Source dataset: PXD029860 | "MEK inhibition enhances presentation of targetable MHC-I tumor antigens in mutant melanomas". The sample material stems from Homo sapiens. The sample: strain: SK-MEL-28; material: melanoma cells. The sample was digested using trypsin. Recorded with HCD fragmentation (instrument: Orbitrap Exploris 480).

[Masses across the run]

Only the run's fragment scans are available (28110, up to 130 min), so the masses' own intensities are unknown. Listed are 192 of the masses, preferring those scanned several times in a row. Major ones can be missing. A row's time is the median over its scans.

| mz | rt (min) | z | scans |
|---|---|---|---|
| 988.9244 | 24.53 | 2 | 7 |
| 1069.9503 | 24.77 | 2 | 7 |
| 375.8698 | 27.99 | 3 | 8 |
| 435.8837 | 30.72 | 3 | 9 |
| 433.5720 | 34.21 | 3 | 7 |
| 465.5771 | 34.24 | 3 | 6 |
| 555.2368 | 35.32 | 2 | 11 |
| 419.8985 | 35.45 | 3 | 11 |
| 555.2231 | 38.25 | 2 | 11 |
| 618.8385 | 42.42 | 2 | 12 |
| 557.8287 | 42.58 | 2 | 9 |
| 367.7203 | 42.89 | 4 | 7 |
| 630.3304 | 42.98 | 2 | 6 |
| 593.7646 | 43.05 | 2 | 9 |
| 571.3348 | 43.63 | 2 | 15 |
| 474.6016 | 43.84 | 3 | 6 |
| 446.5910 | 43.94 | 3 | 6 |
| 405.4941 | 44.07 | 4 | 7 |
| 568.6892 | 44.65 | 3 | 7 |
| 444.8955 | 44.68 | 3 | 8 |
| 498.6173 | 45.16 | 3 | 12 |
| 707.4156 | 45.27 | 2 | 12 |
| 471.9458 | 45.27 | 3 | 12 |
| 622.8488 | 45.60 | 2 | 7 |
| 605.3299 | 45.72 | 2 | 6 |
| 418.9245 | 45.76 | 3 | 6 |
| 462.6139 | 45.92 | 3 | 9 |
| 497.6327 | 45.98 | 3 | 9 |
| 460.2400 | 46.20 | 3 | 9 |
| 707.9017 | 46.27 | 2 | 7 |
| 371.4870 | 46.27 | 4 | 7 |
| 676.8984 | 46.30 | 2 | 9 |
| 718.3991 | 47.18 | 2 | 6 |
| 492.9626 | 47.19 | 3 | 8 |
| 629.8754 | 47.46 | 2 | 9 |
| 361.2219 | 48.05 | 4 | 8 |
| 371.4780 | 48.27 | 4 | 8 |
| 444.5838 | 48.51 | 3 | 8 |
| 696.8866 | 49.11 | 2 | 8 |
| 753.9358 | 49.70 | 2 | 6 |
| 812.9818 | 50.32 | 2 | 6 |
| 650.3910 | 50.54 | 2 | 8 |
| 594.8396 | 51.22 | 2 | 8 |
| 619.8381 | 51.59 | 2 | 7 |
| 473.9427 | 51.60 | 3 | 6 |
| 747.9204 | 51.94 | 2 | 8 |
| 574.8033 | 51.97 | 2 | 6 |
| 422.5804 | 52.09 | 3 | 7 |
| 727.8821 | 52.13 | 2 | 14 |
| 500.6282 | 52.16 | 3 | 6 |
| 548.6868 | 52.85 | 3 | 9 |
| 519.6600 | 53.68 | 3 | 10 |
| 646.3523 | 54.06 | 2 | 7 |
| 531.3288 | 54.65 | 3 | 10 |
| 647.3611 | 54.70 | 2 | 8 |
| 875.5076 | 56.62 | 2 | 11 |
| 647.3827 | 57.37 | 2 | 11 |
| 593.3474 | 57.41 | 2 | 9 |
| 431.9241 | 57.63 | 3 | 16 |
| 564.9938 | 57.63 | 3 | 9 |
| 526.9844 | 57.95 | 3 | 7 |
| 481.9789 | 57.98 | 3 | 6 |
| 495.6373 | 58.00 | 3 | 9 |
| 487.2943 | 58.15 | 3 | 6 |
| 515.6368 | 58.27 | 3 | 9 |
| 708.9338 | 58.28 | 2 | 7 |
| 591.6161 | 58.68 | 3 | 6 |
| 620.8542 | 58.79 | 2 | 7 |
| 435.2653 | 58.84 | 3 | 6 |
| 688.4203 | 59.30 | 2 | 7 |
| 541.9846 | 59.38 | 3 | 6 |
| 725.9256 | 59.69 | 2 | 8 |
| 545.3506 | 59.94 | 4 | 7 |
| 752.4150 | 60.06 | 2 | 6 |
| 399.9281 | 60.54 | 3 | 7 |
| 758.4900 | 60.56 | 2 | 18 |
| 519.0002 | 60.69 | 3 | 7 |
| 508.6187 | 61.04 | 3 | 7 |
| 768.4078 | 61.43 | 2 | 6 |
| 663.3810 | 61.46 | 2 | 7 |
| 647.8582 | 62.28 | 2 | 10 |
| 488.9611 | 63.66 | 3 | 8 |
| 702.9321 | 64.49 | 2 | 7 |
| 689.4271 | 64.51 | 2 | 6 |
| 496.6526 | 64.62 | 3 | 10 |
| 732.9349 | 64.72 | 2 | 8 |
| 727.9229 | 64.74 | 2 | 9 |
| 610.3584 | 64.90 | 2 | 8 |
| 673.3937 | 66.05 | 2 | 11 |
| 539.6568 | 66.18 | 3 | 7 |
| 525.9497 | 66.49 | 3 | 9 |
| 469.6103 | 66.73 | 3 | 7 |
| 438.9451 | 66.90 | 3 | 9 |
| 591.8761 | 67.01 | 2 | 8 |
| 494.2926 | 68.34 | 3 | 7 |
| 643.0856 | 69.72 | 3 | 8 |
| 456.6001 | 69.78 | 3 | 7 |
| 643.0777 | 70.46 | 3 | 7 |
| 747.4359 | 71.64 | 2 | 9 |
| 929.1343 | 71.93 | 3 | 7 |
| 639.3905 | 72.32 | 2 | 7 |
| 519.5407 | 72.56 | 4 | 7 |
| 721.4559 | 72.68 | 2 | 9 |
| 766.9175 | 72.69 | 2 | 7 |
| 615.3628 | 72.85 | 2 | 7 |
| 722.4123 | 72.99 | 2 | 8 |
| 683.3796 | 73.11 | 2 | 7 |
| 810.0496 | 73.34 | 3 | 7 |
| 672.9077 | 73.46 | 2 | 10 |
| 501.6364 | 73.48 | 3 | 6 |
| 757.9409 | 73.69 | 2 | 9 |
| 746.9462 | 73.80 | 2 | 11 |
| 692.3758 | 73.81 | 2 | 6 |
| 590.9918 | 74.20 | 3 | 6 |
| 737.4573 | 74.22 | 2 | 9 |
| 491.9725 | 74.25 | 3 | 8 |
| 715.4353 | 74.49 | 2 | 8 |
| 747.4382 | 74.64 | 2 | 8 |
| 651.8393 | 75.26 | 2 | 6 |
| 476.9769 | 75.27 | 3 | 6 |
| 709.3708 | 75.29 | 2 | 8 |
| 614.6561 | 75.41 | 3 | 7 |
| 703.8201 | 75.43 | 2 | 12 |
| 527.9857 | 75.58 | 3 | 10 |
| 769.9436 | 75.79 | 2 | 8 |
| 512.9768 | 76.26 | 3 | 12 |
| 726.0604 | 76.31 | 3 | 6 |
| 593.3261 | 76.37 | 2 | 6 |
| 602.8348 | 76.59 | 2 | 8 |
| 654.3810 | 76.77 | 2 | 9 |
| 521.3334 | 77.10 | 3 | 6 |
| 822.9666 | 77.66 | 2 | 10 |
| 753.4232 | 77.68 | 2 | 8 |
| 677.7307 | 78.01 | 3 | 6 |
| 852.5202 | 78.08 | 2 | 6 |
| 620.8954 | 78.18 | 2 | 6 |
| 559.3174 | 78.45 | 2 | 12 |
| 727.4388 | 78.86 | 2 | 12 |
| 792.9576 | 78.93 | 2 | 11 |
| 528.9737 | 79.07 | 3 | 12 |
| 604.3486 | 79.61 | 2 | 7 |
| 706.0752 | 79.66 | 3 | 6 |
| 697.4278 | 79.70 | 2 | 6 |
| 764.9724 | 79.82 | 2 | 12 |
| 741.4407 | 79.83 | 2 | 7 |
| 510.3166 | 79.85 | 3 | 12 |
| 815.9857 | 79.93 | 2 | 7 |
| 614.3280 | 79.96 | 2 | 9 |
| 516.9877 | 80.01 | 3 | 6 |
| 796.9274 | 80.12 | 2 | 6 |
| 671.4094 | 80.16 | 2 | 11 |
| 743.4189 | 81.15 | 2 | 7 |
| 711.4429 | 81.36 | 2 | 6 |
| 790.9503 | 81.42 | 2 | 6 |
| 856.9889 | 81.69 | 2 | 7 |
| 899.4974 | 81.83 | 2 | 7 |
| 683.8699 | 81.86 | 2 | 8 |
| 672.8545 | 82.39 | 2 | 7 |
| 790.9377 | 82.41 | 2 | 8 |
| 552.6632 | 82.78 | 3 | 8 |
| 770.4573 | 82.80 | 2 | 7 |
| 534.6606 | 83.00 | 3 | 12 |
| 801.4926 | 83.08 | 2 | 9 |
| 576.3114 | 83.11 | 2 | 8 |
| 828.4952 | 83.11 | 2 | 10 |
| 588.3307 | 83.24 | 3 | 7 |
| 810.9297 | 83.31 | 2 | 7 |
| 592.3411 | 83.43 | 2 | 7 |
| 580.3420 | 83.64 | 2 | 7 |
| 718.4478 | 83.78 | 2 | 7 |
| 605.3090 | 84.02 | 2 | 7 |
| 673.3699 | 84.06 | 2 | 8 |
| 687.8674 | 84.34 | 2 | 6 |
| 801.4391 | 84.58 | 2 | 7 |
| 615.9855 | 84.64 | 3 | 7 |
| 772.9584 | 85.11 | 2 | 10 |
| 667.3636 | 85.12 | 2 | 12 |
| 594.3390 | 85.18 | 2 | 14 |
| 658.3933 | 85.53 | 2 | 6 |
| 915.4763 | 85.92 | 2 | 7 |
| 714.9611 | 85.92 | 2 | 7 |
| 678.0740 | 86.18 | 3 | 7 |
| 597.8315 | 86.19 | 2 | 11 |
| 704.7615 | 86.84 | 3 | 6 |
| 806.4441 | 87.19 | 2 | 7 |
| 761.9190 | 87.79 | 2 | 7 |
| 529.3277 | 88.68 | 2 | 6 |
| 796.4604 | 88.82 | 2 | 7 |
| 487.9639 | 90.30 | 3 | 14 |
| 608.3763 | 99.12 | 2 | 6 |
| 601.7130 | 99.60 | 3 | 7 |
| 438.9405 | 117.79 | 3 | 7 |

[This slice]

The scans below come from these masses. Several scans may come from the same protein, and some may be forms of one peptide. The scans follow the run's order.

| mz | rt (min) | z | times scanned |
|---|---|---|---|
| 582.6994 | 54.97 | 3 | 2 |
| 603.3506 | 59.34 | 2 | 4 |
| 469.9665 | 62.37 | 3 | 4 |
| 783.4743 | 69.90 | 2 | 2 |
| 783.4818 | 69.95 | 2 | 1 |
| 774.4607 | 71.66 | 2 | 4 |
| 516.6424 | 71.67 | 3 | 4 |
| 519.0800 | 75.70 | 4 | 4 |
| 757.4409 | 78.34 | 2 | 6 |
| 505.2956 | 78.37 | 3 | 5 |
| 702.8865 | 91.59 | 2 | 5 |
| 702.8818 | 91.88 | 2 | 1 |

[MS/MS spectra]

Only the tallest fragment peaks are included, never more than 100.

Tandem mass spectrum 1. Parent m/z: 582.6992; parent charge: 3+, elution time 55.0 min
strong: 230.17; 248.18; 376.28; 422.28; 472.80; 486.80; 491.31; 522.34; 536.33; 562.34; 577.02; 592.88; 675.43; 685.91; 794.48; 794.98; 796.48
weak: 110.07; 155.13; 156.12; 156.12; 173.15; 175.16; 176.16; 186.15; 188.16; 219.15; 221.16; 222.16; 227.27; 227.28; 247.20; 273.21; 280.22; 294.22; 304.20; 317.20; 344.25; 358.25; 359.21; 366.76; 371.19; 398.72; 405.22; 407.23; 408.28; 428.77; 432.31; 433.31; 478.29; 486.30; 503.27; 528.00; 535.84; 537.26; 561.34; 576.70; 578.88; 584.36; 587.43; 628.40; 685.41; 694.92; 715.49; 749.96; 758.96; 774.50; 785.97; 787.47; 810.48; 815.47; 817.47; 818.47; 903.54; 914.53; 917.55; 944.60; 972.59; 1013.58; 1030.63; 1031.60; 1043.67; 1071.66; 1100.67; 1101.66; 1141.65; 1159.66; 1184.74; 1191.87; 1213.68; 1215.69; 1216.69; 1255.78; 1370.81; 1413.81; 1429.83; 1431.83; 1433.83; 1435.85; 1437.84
Labelled peaks:
376.28 → y1
491.31 → y2
562.34 → y3
675.43 → y4
774.50 → y5
903.54 → y6
1031.60 → y7
1159.66 → y8
587.43 → b1
294.22 → b1 2+
715.49 → b2
358.25 → b2 2+
422.28 → b3 2+
972.59 → b4
486.80 → b4 2+
1071.66 → b5
536.33 → b5 2+
1184.74 → b6
592.88 → b6 2+
1255.78 → b7
628.40 → b7 2+
1370.81 → b8
685.91 → b8 2+
1013.58 → y7-H2O
1141.65 → y8-H2O
478.29 → b4-NH3 2+
584.36 → b6-NH3 2+
944.60 → a4
1043.67 → a5
576.70 → precursor-H2O 3+
577.02 → precursor-NH3 3+
230.17 → whole tag
Proposed peptides:
* [TMT6plex]-K[TMT6plex]QQEVIADK[TMT6plex] [0.99]

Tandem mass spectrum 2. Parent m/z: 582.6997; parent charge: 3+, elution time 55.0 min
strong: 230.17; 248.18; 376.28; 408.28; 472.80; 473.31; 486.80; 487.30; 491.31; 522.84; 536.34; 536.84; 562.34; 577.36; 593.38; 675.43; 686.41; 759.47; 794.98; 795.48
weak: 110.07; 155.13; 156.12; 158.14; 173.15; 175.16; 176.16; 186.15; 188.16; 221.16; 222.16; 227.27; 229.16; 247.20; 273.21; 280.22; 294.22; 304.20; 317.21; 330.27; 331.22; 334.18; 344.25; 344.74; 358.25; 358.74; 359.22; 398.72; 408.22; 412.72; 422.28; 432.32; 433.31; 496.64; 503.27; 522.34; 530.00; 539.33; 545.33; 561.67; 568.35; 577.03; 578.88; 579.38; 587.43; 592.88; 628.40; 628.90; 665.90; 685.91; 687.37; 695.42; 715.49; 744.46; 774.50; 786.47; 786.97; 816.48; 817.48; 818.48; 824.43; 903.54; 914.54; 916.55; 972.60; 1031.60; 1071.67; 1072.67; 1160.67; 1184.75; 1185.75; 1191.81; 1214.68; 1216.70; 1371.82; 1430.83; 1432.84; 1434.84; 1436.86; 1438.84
The same precursor as scan 1 and at about the same time. Recurring here: that scan's b8 2+, y1, y2, y3, y4, y5, y6 and y7.
Labelled peaks:
376.28 → y1
491.31 → y2
562.34 → y3
675.43 → y4
774.50 → y5
903.54 → y6
1031.60 → y7
587.43 → b1
294.22 → b1 2+
715.49 → b2
358.25 → b2 2+
422.28 → b3 2+
972.60 → b4
486.80 → b4 2+
1071.67 → b5
536.34 → b5 2+
1184.75 → b6
592.88 → b6 2+
628.40 → b7 2+
685.91 → b8 2+
577.03 → precursor-NH3 3+
230.17 → whole tag
Proposed peptides:
* [TMT6plex]-K[TMT6plex]QQEVIADK[TMT6plex] [0.99]

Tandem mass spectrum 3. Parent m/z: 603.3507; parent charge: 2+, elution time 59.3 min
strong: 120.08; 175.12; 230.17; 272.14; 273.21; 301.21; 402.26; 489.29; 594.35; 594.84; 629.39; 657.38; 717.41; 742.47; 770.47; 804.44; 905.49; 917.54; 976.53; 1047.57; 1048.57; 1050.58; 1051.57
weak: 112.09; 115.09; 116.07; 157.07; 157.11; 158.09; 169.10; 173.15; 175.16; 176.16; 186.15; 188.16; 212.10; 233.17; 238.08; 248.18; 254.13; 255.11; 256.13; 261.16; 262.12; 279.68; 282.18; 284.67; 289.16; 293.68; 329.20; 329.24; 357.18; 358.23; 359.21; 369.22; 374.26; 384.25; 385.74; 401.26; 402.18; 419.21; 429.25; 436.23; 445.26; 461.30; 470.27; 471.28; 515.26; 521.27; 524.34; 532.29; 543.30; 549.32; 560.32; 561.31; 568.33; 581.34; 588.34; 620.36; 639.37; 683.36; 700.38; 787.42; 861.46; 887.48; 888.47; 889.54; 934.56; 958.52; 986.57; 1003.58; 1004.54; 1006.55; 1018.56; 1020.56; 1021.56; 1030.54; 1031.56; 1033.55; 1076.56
Labelled peaks:
175.12 → y1
289.16 → y2
436.23 → y3
549.32 → y4
620.36 → y5
717.41 → y6
359.21 → y6 2+
804.44 → y7
905.49 → y8
301.21 → b1
402.26 → b2
489.29 → b3
657.38 → b5
770.47 → b6
917.54 → b7
157.11 → y1-H2O
158.09 → y1-NH3
272.14 → y2-NH3
419.21 → y3-NH3
532.29 → y4-NH3
700.38 → y6-NH3
787.42 → y7-NH3
887.48 → y8-H2O
888.47 → y8-NH3
384.25 → b2-H2O
471.28 → b3-H2O
568.33 → b4-H2O
639.37 → b5-H2O
273.21 → a1
374.26 → a2
461.30 → a3
629.39 → a5
742.47 → a6
889.54 → a7
594.35 → precursor-H2O 2+
594.84 → precursor-NH3 2+
169.10 → int. PA
233.17 → int. LF-CO
256.13 → int. SPA
261.16 → int. LF
262.12 → int. FN
282.18 → int. PAL
357.18 → int. TSPA
369.22 → int. SPAL
429.25 → int. PALF
543.30 → int. PALFN
112.09 → immonium R-NH3
120.08 → immonium F
230.17 → whole tag
Proposed peptides:
* [TMT6plex]-ATSPALFNR [0.99]

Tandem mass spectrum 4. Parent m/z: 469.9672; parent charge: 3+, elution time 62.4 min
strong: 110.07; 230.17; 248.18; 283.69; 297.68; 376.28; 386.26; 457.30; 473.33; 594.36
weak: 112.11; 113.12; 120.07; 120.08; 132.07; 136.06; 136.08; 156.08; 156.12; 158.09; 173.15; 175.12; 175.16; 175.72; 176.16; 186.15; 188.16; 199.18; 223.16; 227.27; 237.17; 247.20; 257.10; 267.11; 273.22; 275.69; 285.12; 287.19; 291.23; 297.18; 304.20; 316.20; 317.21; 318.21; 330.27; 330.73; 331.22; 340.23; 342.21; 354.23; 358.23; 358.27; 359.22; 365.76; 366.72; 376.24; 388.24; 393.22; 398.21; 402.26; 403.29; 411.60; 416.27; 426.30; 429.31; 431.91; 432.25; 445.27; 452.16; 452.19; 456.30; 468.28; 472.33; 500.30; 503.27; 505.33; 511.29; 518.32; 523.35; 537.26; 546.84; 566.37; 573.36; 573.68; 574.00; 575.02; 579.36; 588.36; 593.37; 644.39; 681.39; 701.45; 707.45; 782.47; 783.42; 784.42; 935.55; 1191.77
Labelled peaks:
376.28 → y1
473.33 → y2
237.17 → y2 2+
588.36 → y3
701.45 → y4
287.19 → b1
386.26 → b2
457.30 → b3
594.36 → b4
297.68 → b4 2+
707.45 → b5
354.23 → b5 2+
935.55 → b7
468.28 → b7 2+
358.27 → a2
429.31 → a3
566.37 → a4
342.21 → int. IID
110.07 → immonium H
230.17 → whole tag
Proposed peptides:
* [TMT6plex]-GVAHIIDPK[TMT6plex] [0.99]

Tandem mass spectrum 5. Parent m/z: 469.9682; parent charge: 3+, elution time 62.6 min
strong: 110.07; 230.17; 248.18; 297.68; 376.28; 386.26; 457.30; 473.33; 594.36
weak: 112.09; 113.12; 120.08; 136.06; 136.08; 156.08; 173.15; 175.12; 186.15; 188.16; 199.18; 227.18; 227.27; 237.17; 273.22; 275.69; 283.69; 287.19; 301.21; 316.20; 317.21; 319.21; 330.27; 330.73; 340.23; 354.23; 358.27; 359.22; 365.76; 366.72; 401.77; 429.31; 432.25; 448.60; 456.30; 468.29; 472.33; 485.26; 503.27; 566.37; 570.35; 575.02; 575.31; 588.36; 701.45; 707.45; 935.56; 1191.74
Same precursor as scan 4 and at about the same time. Shared peaks include that scan's b5 2+, b7, b7 2+, y1, y2, y2 2+, y3 and y4.
Labelled peaks:
376.28 → y1
473.33 → y2
237.17 → y2 2+
588.36 → y3
701.45 → y4
287.19 → b1
386.26 → b2
457.30 → b3
594.36 → b4
297.68 → b4 2+
707.45 → b5
354.23 → b5 2+
935.56 → b7
468.29 → b7 2+
570.35 → y3-H2O
358.27 → a2
429.31 → a3
566.37 → a4
199.18 → int. II-CO
227.18 → int. II
110.07 → immonium H
230.17 → whole tag
Proposed peptides:
* [TMT6plex]-GVAHIIDPK[TMT6plex] [0.99]

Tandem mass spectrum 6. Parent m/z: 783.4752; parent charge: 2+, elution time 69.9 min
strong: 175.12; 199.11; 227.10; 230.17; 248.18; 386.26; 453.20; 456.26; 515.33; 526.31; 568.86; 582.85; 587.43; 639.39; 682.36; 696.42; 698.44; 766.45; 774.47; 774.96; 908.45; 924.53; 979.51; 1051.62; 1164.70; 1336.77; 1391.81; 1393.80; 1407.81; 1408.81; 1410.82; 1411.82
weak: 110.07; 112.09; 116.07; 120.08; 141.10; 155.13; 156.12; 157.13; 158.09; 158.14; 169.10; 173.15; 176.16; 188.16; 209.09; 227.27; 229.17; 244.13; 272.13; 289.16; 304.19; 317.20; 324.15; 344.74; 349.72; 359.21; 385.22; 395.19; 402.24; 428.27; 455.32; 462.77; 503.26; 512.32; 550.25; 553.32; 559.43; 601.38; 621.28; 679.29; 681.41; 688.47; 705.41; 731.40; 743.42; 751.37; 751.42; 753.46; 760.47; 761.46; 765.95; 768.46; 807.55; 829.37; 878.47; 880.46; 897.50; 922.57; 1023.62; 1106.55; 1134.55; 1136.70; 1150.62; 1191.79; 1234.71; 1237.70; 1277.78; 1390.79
Labelled peaks:
175.12 → y1
289.16 → y2
402.24 → y3
515.33 → y4
731.40 → y6
878.47 → y7
979.51 → y8
587.43 → b1
688.47 → b2
922.57 → b4
1051.62 → b5
526.31 → b5 2+
1164.70 → b6
582.85 → b6 2+
1277.78 → b7
639.39 → b7 2+
696.42 → b8 2+
158.09 → y1-NH3
272.13 → y2-NH3
385.22 → y3-NH3
559.43 → a1
807.55 → a3
1023.62 → a5
1136.70 → a6
774.47 → precursor-H2O 2+
774.96 → precursor-NH3 2+
112.09 → immonium R-NH3
120.08 → immonium F
230.17 → whole tag
Proposed peptides:
* [TMT6plex]-K[TMT6plex]TFSEILNR [0.99]

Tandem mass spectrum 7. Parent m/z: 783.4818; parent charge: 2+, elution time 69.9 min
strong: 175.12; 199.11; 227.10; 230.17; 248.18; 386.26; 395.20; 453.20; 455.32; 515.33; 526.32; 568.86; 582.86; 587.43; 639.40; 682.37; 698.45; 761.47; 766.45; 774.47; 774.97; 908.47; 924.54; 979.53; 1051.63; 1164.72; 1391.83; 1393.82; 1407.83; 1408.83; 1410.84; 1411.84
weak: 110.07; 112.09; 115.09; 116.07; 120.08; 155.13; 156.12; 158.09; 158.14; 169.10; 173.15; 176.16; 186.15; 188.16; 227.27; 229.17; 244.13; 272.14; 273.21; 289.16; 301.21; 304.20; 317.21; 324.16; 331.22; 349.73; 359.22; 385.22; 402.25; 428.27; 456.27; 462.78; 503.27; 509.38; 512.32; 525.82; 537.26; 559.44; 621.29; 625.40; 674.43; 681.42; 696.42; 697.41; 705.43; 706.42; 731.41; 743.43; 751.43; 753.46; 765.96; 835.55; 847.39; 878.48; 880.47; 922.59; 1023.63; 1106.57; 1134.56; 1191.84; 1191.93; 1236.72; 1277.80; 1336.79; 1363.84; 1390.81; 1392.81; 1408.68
The same precursor as scan 6 and at about the same time. Recurring here: that scan's b8 2+, y1, y2, y3, y4, y6, y7 and y8.
Labelled peaks:
175.12 → y1
289.16 → y2
402.25 → y3
515.33 → y4
731.41 → y6
878.48 → y7
979.53 → y8
587.43 → b1
835.55 → b3
922.59 → b4
1051.63 → b5
526.32 → b5 2+
1164.72 → b6
582.86 → b6 2+
1277.80 → b7
639.40 → b7 2+
1391.83 → b8
696.42 → b8 2+
158.09 → y1-NH3
272.14 → y2-NH3
385.22 → y3-NH3
559.44 → a1
1023.63 → a5
774.47 → precursor-H2O 2+
774.97 → precursor-NH3 2+
112.09 → immonium R-NH3
120.08 → immonium F
230.17 → whole tag
Proposed peptides:
* [TMT6plex]-K[TMT6plex]TFSEILNR [0.99]

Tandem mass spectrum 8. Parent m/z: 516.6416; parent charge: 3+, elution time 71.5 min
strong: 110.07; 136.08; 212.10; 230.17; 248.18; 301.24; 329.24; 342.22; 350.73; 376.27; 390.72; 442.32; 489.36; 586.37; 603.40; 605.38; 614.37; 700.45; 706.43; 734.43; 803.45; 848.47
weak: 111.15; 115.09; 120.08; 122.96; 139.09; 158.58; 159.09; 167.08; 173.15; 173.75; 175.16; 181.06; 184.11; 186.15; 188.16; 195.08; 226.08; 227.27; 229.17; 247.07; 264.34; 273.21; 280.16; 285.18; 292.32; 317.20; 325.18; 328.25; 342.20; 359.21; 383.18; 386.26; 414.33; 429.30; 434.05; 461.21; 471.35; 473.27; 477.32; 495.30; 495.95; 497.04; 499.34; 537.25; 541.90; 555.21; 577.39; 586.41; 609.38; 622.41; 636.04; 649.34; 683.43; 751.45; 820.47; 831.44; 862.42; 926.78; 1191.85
Labelled peaks:
376.27 → y1
489.36 → y2
603.40 → y3
700.45 → y4
350.73 → y4 2+
329.24 → b1
442.32 → b2
605.38 → b3
734.43 → b4
848.47 → b5
471.35 → y2-H2O
586.37 → y3-NH3
683.43 → y4-NH3
342.22 → y4-NH3 2+
831.44 → b5-NH3
301.24 → a1
414.33 → a2
577.39 → a3
706.43 → a4
820.47 → a5
184.11 → int. NP-CO
212.10 → int. NP
325.18 → int. PNL
136.08 → immonium Y
230.17 → whole tag
Proposed peptides:
* [TMT6plex]-VLYENPNLK[TMT6plex] [0.99]

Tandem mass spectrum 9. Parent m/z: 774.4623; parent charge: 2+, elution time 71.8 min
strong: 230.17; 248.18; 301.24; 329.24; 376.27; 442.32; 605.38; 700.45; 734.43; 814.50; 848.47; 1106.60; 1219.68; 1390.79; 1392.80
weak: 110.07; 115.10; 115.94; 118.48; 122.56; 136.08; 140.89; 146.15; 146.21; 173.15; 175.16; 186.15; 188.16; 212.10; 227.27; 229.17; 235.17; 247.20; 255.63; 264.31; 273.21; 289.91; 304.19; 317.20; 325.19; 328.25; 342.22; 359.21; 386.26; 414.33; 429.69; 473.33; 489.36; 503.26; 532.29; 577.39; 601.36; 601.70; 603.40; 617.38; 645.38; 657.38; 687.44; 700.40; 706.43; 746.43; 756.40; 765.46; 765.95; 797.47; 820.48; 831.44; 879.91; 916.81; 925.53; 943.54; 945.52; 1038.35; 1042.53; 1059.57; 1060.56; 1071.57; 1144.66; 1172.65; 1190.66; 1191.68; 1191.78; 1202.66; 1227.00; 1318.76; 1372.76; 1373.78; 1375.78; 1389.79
Same neutral mass as scan 8, in a different charge state and at about the same time. Recurring here: scan 8's b2, b3, b4, b5, y1, y2, y3 and y4.
Labelled peaks:
376.27 → y1
489.36 → y2
603.40 → y3
700.45 → y4
814.50 → y5
943.54 → y6
1106.60 → y7
1219.68 → y8
329.24 → b1
442.32 → b2
605.38 → b3
734.43 → b4
848.47 → b5
945.52 → b6
1059.57 → b7
1172.65 → b8
342.22 → y4-NH3 2+
797.47 → y5-NH3
925.53 → y6-H2O
1202.66 → y8-NH3
831.44 → b5-NH3
1042.53 → b7-NH3
301.24 → a1
414.33 → a2
577.39 → a3
706.43 → a4
820.48 → a5
765.46 → precursor-H2O 2+
765.95 → precursor-NH3 2+
212.10 → int. NP
325.19 → int. PNL
136.08 → immonium Y
230.17 → whole tag
Proposed peptides:
* [TMT6plex]-VLYENPNLK[TMT6plex] [0.99]

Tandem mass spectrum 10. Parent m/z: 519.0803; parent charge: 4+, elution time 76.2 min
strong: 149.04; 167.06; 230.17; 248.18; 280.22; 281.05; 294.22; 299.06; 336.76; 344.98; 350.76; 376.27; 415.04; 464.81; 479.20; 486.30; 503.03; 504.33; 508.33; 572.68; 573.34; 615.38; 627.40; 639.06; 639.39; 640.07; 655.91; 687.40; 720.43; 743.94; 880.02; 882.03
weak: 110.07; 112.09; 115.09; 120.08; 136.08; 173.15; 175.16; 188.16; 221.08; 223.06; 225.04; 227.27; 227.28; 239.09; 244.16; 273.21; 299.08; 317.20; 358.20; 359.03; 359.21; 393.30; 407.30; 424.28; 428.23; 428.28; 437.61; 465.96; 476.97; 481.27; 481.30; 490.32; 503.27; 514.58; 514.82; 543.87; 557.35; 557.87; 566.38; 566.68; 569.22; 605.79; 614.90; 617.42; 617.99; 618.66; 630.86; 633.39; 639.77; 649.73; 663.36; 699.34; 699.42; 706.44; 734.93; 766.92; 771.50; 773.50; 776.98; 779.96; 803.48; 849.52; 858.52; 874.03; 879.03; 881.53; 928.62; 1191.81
Labelled peaks:
376.27 → y1
504.33 → y2
617.42 → y3
803.48 → y5
573.34 → y8 2+
630.86 → y9 2+
687.40 → y10 2+
743.94 → y11 2+
294.22 → b1 2+
350.76 → b2 2+
407.30 → b3 2+
928.62 → b4
464.81 → b4 2+
508.33 → b5 2+
557.87 → b6 2+
424.28 → b7 3+
486.30 → b9 3+
849.52 → b11 2+
566.68 → b11 3+
244.16 → y2-NH3 2+
734.93 → y11-H2O 2+
627.40 → b7-NH3 2+
655.91 → b8-NH3 2+
720.43 → b9-NH3 2+
776.98 → b10-NH3 2+
514.58 → precursor-H2O 4+
514.82 → precursor-NH3 4+
112.09 → immonium R-NH3
230.17 → whole tag
Proposed peptides:
* [TMT6plex]-K[TMT6plex]IIDSVRGELQK[TMT6plex] [0.99]

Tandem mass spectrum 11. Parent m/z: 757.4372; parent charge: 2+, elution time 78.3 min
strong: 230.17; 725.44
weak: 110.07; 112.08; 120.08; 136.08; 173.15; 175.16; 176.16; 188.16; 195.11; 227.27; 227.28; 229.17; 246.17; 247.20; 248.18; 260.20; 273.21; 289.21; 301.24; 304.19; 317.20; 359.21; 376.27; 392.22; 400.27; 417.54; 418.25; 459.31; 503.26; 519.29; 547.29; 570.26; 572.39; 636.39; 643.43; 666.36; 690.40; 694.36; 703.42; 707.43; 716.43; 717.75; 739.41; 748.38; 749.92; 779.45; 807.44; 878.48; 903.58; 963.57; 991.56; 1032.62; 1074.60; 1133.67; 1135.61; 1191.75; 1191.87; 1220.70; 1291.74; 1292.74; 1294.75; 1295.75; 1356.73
Labelled peaks:
376.27 → y1
636.39 → y3
707.43 → y4
317.20 → b1
418.25 → b2
547.29 → b3
694.36 → b4
807.44 → b5
878.48 → b6
991.56 → b7
459.31 → y2-CH4SO
572.39 → y3-CH4SO
643.43 → y4-CH4SO
690.40 → y4-NH3
903.58 → y6-CH4SO
1032.62 → y7-CH4SO
1133.67 → y8-CH4SO
1074.60 → b8-CH4SO
289.21 → a1
519.29 → a3
666.36 → a4
779.45 → a5
963.57 → a7
725.44 → precursor-CH4SO 2+
120.08 → immonium F
230.17 → whole tag
Proposed peptides:
* [TMT6plex]-STEFLALM[Oxidation]K[TMT6plex] [0.99]

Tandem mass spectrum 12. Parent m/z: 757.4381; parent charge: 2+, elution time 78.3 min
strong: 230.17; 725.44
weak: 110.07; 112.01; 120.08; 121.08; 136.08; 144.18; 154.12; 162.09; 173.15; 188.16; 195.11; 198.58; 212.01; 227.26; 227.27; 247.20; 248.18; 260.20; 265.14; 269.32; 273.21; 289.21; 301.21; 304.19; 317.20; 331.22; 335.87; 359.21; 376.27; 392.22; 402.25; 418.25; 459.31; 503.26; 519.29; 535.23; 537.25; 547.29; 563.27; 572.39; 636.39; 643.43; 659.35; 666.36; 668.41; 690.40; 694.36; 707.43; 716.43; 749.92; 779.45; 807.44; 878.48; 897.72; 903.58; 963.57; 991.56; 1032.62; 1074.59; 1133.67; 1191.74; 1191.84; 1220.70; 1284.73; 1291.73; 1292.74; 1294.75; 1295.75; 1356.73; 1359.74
The same precursor as scan 11 and at about the same time. The peaks in common include scan 11's b3, b4, b5, b6, b7, y1, y3 and y4.
Labelled peaks:
376.27 → y1
636.39 → y3
707.43 → y4
317.20 → b1
418.25 → b2
547.29 → b3
694.36 → b4
807.44 → b5
878.48 → b6
991.56 → b7
459.31 → y2-CH4SO
572.39 → y3-CH4SO
643.43 → y4-CH4SO
690.40 → y4-NH3
903.58 → y6-CH4SO
1032.62 → y7-CH4SO
1133.67 → y8-CH4SO
1074.59 → b8-CH4SO
289.21 → a1
519.29 → a3
666.36 → a4
779.45 → a5
963.57 → a7
725.44 → precursor-CH4SO 2+
120.08 → immonium F
230.17 → whole tag
Proposed peptides:
* [TMT6plex]-STEFLALM[Oxidation]K[TMT6plex] [0.99]

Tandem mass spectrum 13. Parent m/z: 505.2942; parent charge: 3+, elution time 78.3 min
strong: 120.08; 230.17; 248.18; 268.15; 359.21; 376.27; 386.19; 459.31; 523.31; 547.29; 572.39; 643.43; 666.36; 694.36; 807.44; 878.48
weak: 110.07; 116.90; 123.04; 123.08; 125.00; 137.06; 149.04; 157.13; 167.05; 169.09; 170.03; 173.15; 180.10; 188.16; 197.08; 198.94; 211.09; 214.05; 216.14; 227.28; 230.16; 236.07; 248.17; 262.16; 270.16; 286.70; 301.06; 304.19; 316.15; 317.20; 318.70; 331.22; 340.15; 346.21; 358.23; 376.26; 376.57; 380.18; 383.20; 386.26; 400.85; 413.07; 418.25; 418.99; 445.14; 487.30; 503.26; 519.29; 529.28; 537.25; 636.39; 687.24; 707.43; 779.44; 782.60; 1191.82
Same neutral mass as scan 12, in a different charge state and at about the same time. The peaks in common include scan 12's b2, b3, b4, b5, b6, y1, y3 and y4.
Labelled peaks:
376.27 → y1
523.31 → y2
262.16 → y2 2+
636.39 → y3
318.70 → y3 2+
707.43 → y4
317.20 → b1
418.25 → b2
547.29 → b3
694.36 → b4
807.44 → b5
878.48 → b6
459.31 → y2-CH4SO
230.16 → y2-CH4SO 2+
572.39 → y3-CH4SO
286.70 → y3-CH4SO 2+
643.43 → y4-CH4SO
529.28 → b3-H2O
519.29 → a3
666.36 → a4
779.44 → a5
120.08 → immonium F
230.17 → whole tag
Proposed peptides:
* [TMT6plex]-STEFLALM[Oxidation]K[TMT6plex] [0.99]

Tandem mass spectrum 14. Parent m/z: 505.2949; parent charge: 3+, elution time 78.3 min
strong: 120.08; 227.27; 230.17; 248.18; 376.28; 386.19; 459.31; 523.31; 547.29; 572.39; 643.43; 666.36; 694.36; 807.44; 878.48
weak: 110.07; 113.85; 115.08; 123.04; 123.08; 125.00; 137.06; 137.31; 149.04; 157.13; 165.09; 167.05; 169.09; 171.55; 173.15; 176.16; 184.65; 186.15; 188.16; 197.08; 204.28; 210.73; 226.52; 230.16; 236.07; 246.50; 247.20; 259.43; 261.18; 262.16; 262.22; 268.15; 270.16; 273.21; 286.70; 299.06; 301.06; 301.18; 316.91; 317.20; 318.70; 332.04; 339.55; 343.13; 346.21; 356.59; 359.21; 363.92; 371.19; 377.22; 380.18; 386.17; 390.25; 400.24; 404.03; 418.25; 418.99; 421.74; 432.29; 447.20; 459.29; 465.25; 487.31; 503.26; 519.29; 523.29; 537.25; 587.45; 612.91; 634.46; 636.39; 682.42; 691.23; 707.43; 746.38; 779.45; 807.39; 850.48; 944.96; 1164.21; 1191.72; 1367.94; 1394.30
Same neutral mass as scan 12, at another charge and at about the same time. Shared peaks include that scan's b2, b3, b4, b5, b6, y1, y3 and y4.
Labelled peaks:
376.28 → y1
523.31 → y2
262.16 → y2 2+
636.39 → y3
318.70 → y3 2+
707.43 → y4
317.20 → b1
418.25 → b2
547.29 → b3
694.36 → b4
807.44 → b5
878.48 → b6
459.31 → y2-CH4SO
230.16 → y2-CH4SO 2+
572.39 → y3-CH4SO
286.70 → y3-CH4SO 2+
643.43 → y4-CH4SO
400.24 → b2-H2O
390.25 → a2
519.29 → a3
666.36 → a4
779.45 → a5
850.48 → a6
120.08 → immonium F
230.17 → whole tag
Proposed peptides:
* [TMT6plex]-STEFLALM[Oxidation]K[TMT6plex] [0.99]

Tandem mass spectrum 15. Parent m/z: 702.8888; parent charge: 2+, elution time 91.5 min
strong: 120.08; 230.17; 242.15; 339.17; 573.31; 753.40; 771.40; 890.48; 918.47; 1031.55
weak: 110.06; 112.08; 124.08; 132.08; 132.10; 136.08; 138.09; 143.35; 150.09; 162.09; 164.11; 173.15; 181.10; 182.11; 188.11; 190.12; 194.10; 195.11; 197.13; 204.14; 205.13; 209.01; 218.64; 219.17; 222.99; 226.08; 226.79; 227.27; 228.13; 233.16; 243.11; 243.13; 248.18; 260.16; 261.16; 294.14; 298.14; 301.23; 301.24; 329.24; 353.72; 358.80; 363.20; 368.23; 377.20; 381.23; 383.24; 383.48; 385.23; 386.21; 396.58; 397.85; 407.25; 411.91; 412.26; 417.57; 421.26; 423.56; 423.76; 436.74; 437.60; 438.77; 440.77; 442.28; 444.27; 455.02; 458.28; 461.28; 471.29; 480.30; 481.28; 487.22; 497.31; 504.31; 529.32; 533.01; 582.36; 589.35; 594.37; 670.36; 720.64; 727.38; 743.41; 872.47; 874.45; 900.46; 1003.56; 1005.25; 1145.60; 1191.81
Labelled peaks:
132.10 → y1
260.16 → y2
329.24 → b1
458.28 → b2
573.31 → b3
670.36 → b4
771.40 → b5
918.47 → b6
1031.55 → b7
1145.60 → b8
242.15 → y2-H2O
243.13 → y2-NH3
753.40 → b5-H2O
900.46 → b6-H2O
301.24 → a1
743.41 → a5
890.48 → a6
1003.56 → a7
228.13 → int. LN
233.16 → int. FL-CO
243.11 → int. NQ
261.16 → int. FL
120.08 → immonium F
230.17 → whole tag
Proposed peptides:
* [TMT6plex]-VEDPTFLNQL [0.99]

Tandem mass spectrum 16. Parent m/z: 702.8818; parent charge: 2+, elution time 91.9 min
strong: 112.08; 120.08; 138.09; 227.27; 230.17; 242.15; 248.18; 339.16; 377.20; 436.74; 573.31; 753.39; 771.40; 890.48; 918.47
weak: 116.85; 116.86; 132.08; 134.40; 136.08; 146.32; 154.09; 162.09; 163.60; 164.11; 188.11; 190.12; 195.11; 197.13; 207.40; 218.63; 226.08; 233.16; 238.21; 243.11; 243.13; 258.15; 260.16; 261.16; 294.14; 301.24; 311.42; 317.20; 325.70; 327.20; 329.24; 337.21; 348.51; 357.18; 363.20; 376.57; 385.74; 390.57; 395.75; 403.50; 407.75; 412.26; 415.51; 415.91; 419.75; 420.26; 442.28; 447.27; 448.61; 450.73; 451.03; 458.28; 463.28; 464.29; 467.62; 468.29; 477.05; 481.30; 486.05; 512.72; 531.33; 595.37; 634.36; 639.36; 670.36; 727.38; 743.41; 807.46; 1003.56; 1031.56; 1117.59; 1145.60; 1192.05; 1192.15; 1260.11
Same precursor as scan 15 and at about the same time. Shared peaks include scan 15's b2, b3, b4, b5, b6, b7, b8 and y2.
Labelled peaks:
260.16 → y2
329.24 → b1
458.28 → b2
573.31 → b3
670.36 → b4
771.40 → b5
918.47 → b6
1031.56 → b7
1145.60 → b8
242.15 → y2-H2O
243.13 → y2-NH3
357.18 → y3-NH3
753.39 → b5-H2O
301.24 → a1
743.41 → a5
890.48 → a6
1003.56 → a7
233.16 → int. FL-CO
243.11 → int. NQ
261.16 → int. FL
120.08 → immonium F
230.17 → whole tag
Proposed peptides:
* [TMT6plex]-VEDPTFLNQL [0.99]

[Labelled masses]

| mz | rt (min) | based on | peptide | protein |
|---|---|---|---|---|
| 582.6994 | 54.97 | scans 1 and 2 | [TMT6plex]-K[TMT6plex]QQEVIADK[TMT6plex] | DYNC1H1 |
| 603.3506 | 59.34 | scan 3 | [TMT6plex]-ATSPALFNR | DYNC1H1 |
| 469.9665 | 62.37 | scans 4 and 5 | [TMT6plex]-GVAHIIDPK[TMT6plex] | DYNC1H1 |
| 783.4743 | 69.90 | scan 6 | [TMT6plex]-K[TMT6plex]TFSEILNR | DYNC1H1 |
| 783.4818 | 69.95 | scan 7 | [TMT6plex]-K[TMT6plex]TFSEILNR | DYNC1H1 |
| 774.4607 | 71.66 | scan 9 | [TMT6plex]-VLYENPNLK[TMT6plex] | DYNC1H1 |
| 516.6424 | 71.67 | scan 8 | [TMT6plex]-VLYENPNLK[TMT6plex] | DYNC1H1 |
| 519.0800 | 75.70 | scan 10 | [TMT6plex]-K[TMT6plex]IIDSVRGELQK[TMT6plex] | DYNC1H1 |
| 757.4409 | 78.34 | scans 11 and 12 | [TMT6plex]-STEFLALM[Oxidation]K[TMT6plex] | DYNC1H1 |
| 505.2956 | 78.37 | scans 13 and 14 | [TMT6plex]-STEFLALM[Oxidation]K[TMT6plex] | DYNC1H1 |
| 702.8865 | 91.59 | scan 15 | [TMT6plex]-VEDPTFLNQL | DYNC1H1 |
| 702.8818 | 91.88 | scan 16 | [TMT6plex]-VEDPTFLNQL | DYNC1H1 |

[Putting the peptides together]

- Scans 1, 2, 3, 4, 5, 6, 7, 8, 9, 10, 11, 12, 13, 14, 15 and 16: 8 peptides of Cytoplasmic dynein 1 heavy chain 1 (DYNC1H1, Q14204). These scans cover residues 236-245, 872-880, 1572-1580, 2249-2257, 2286-2297, 3080-3088, 3266-3274 and 3839-3847 of its 4646 residues.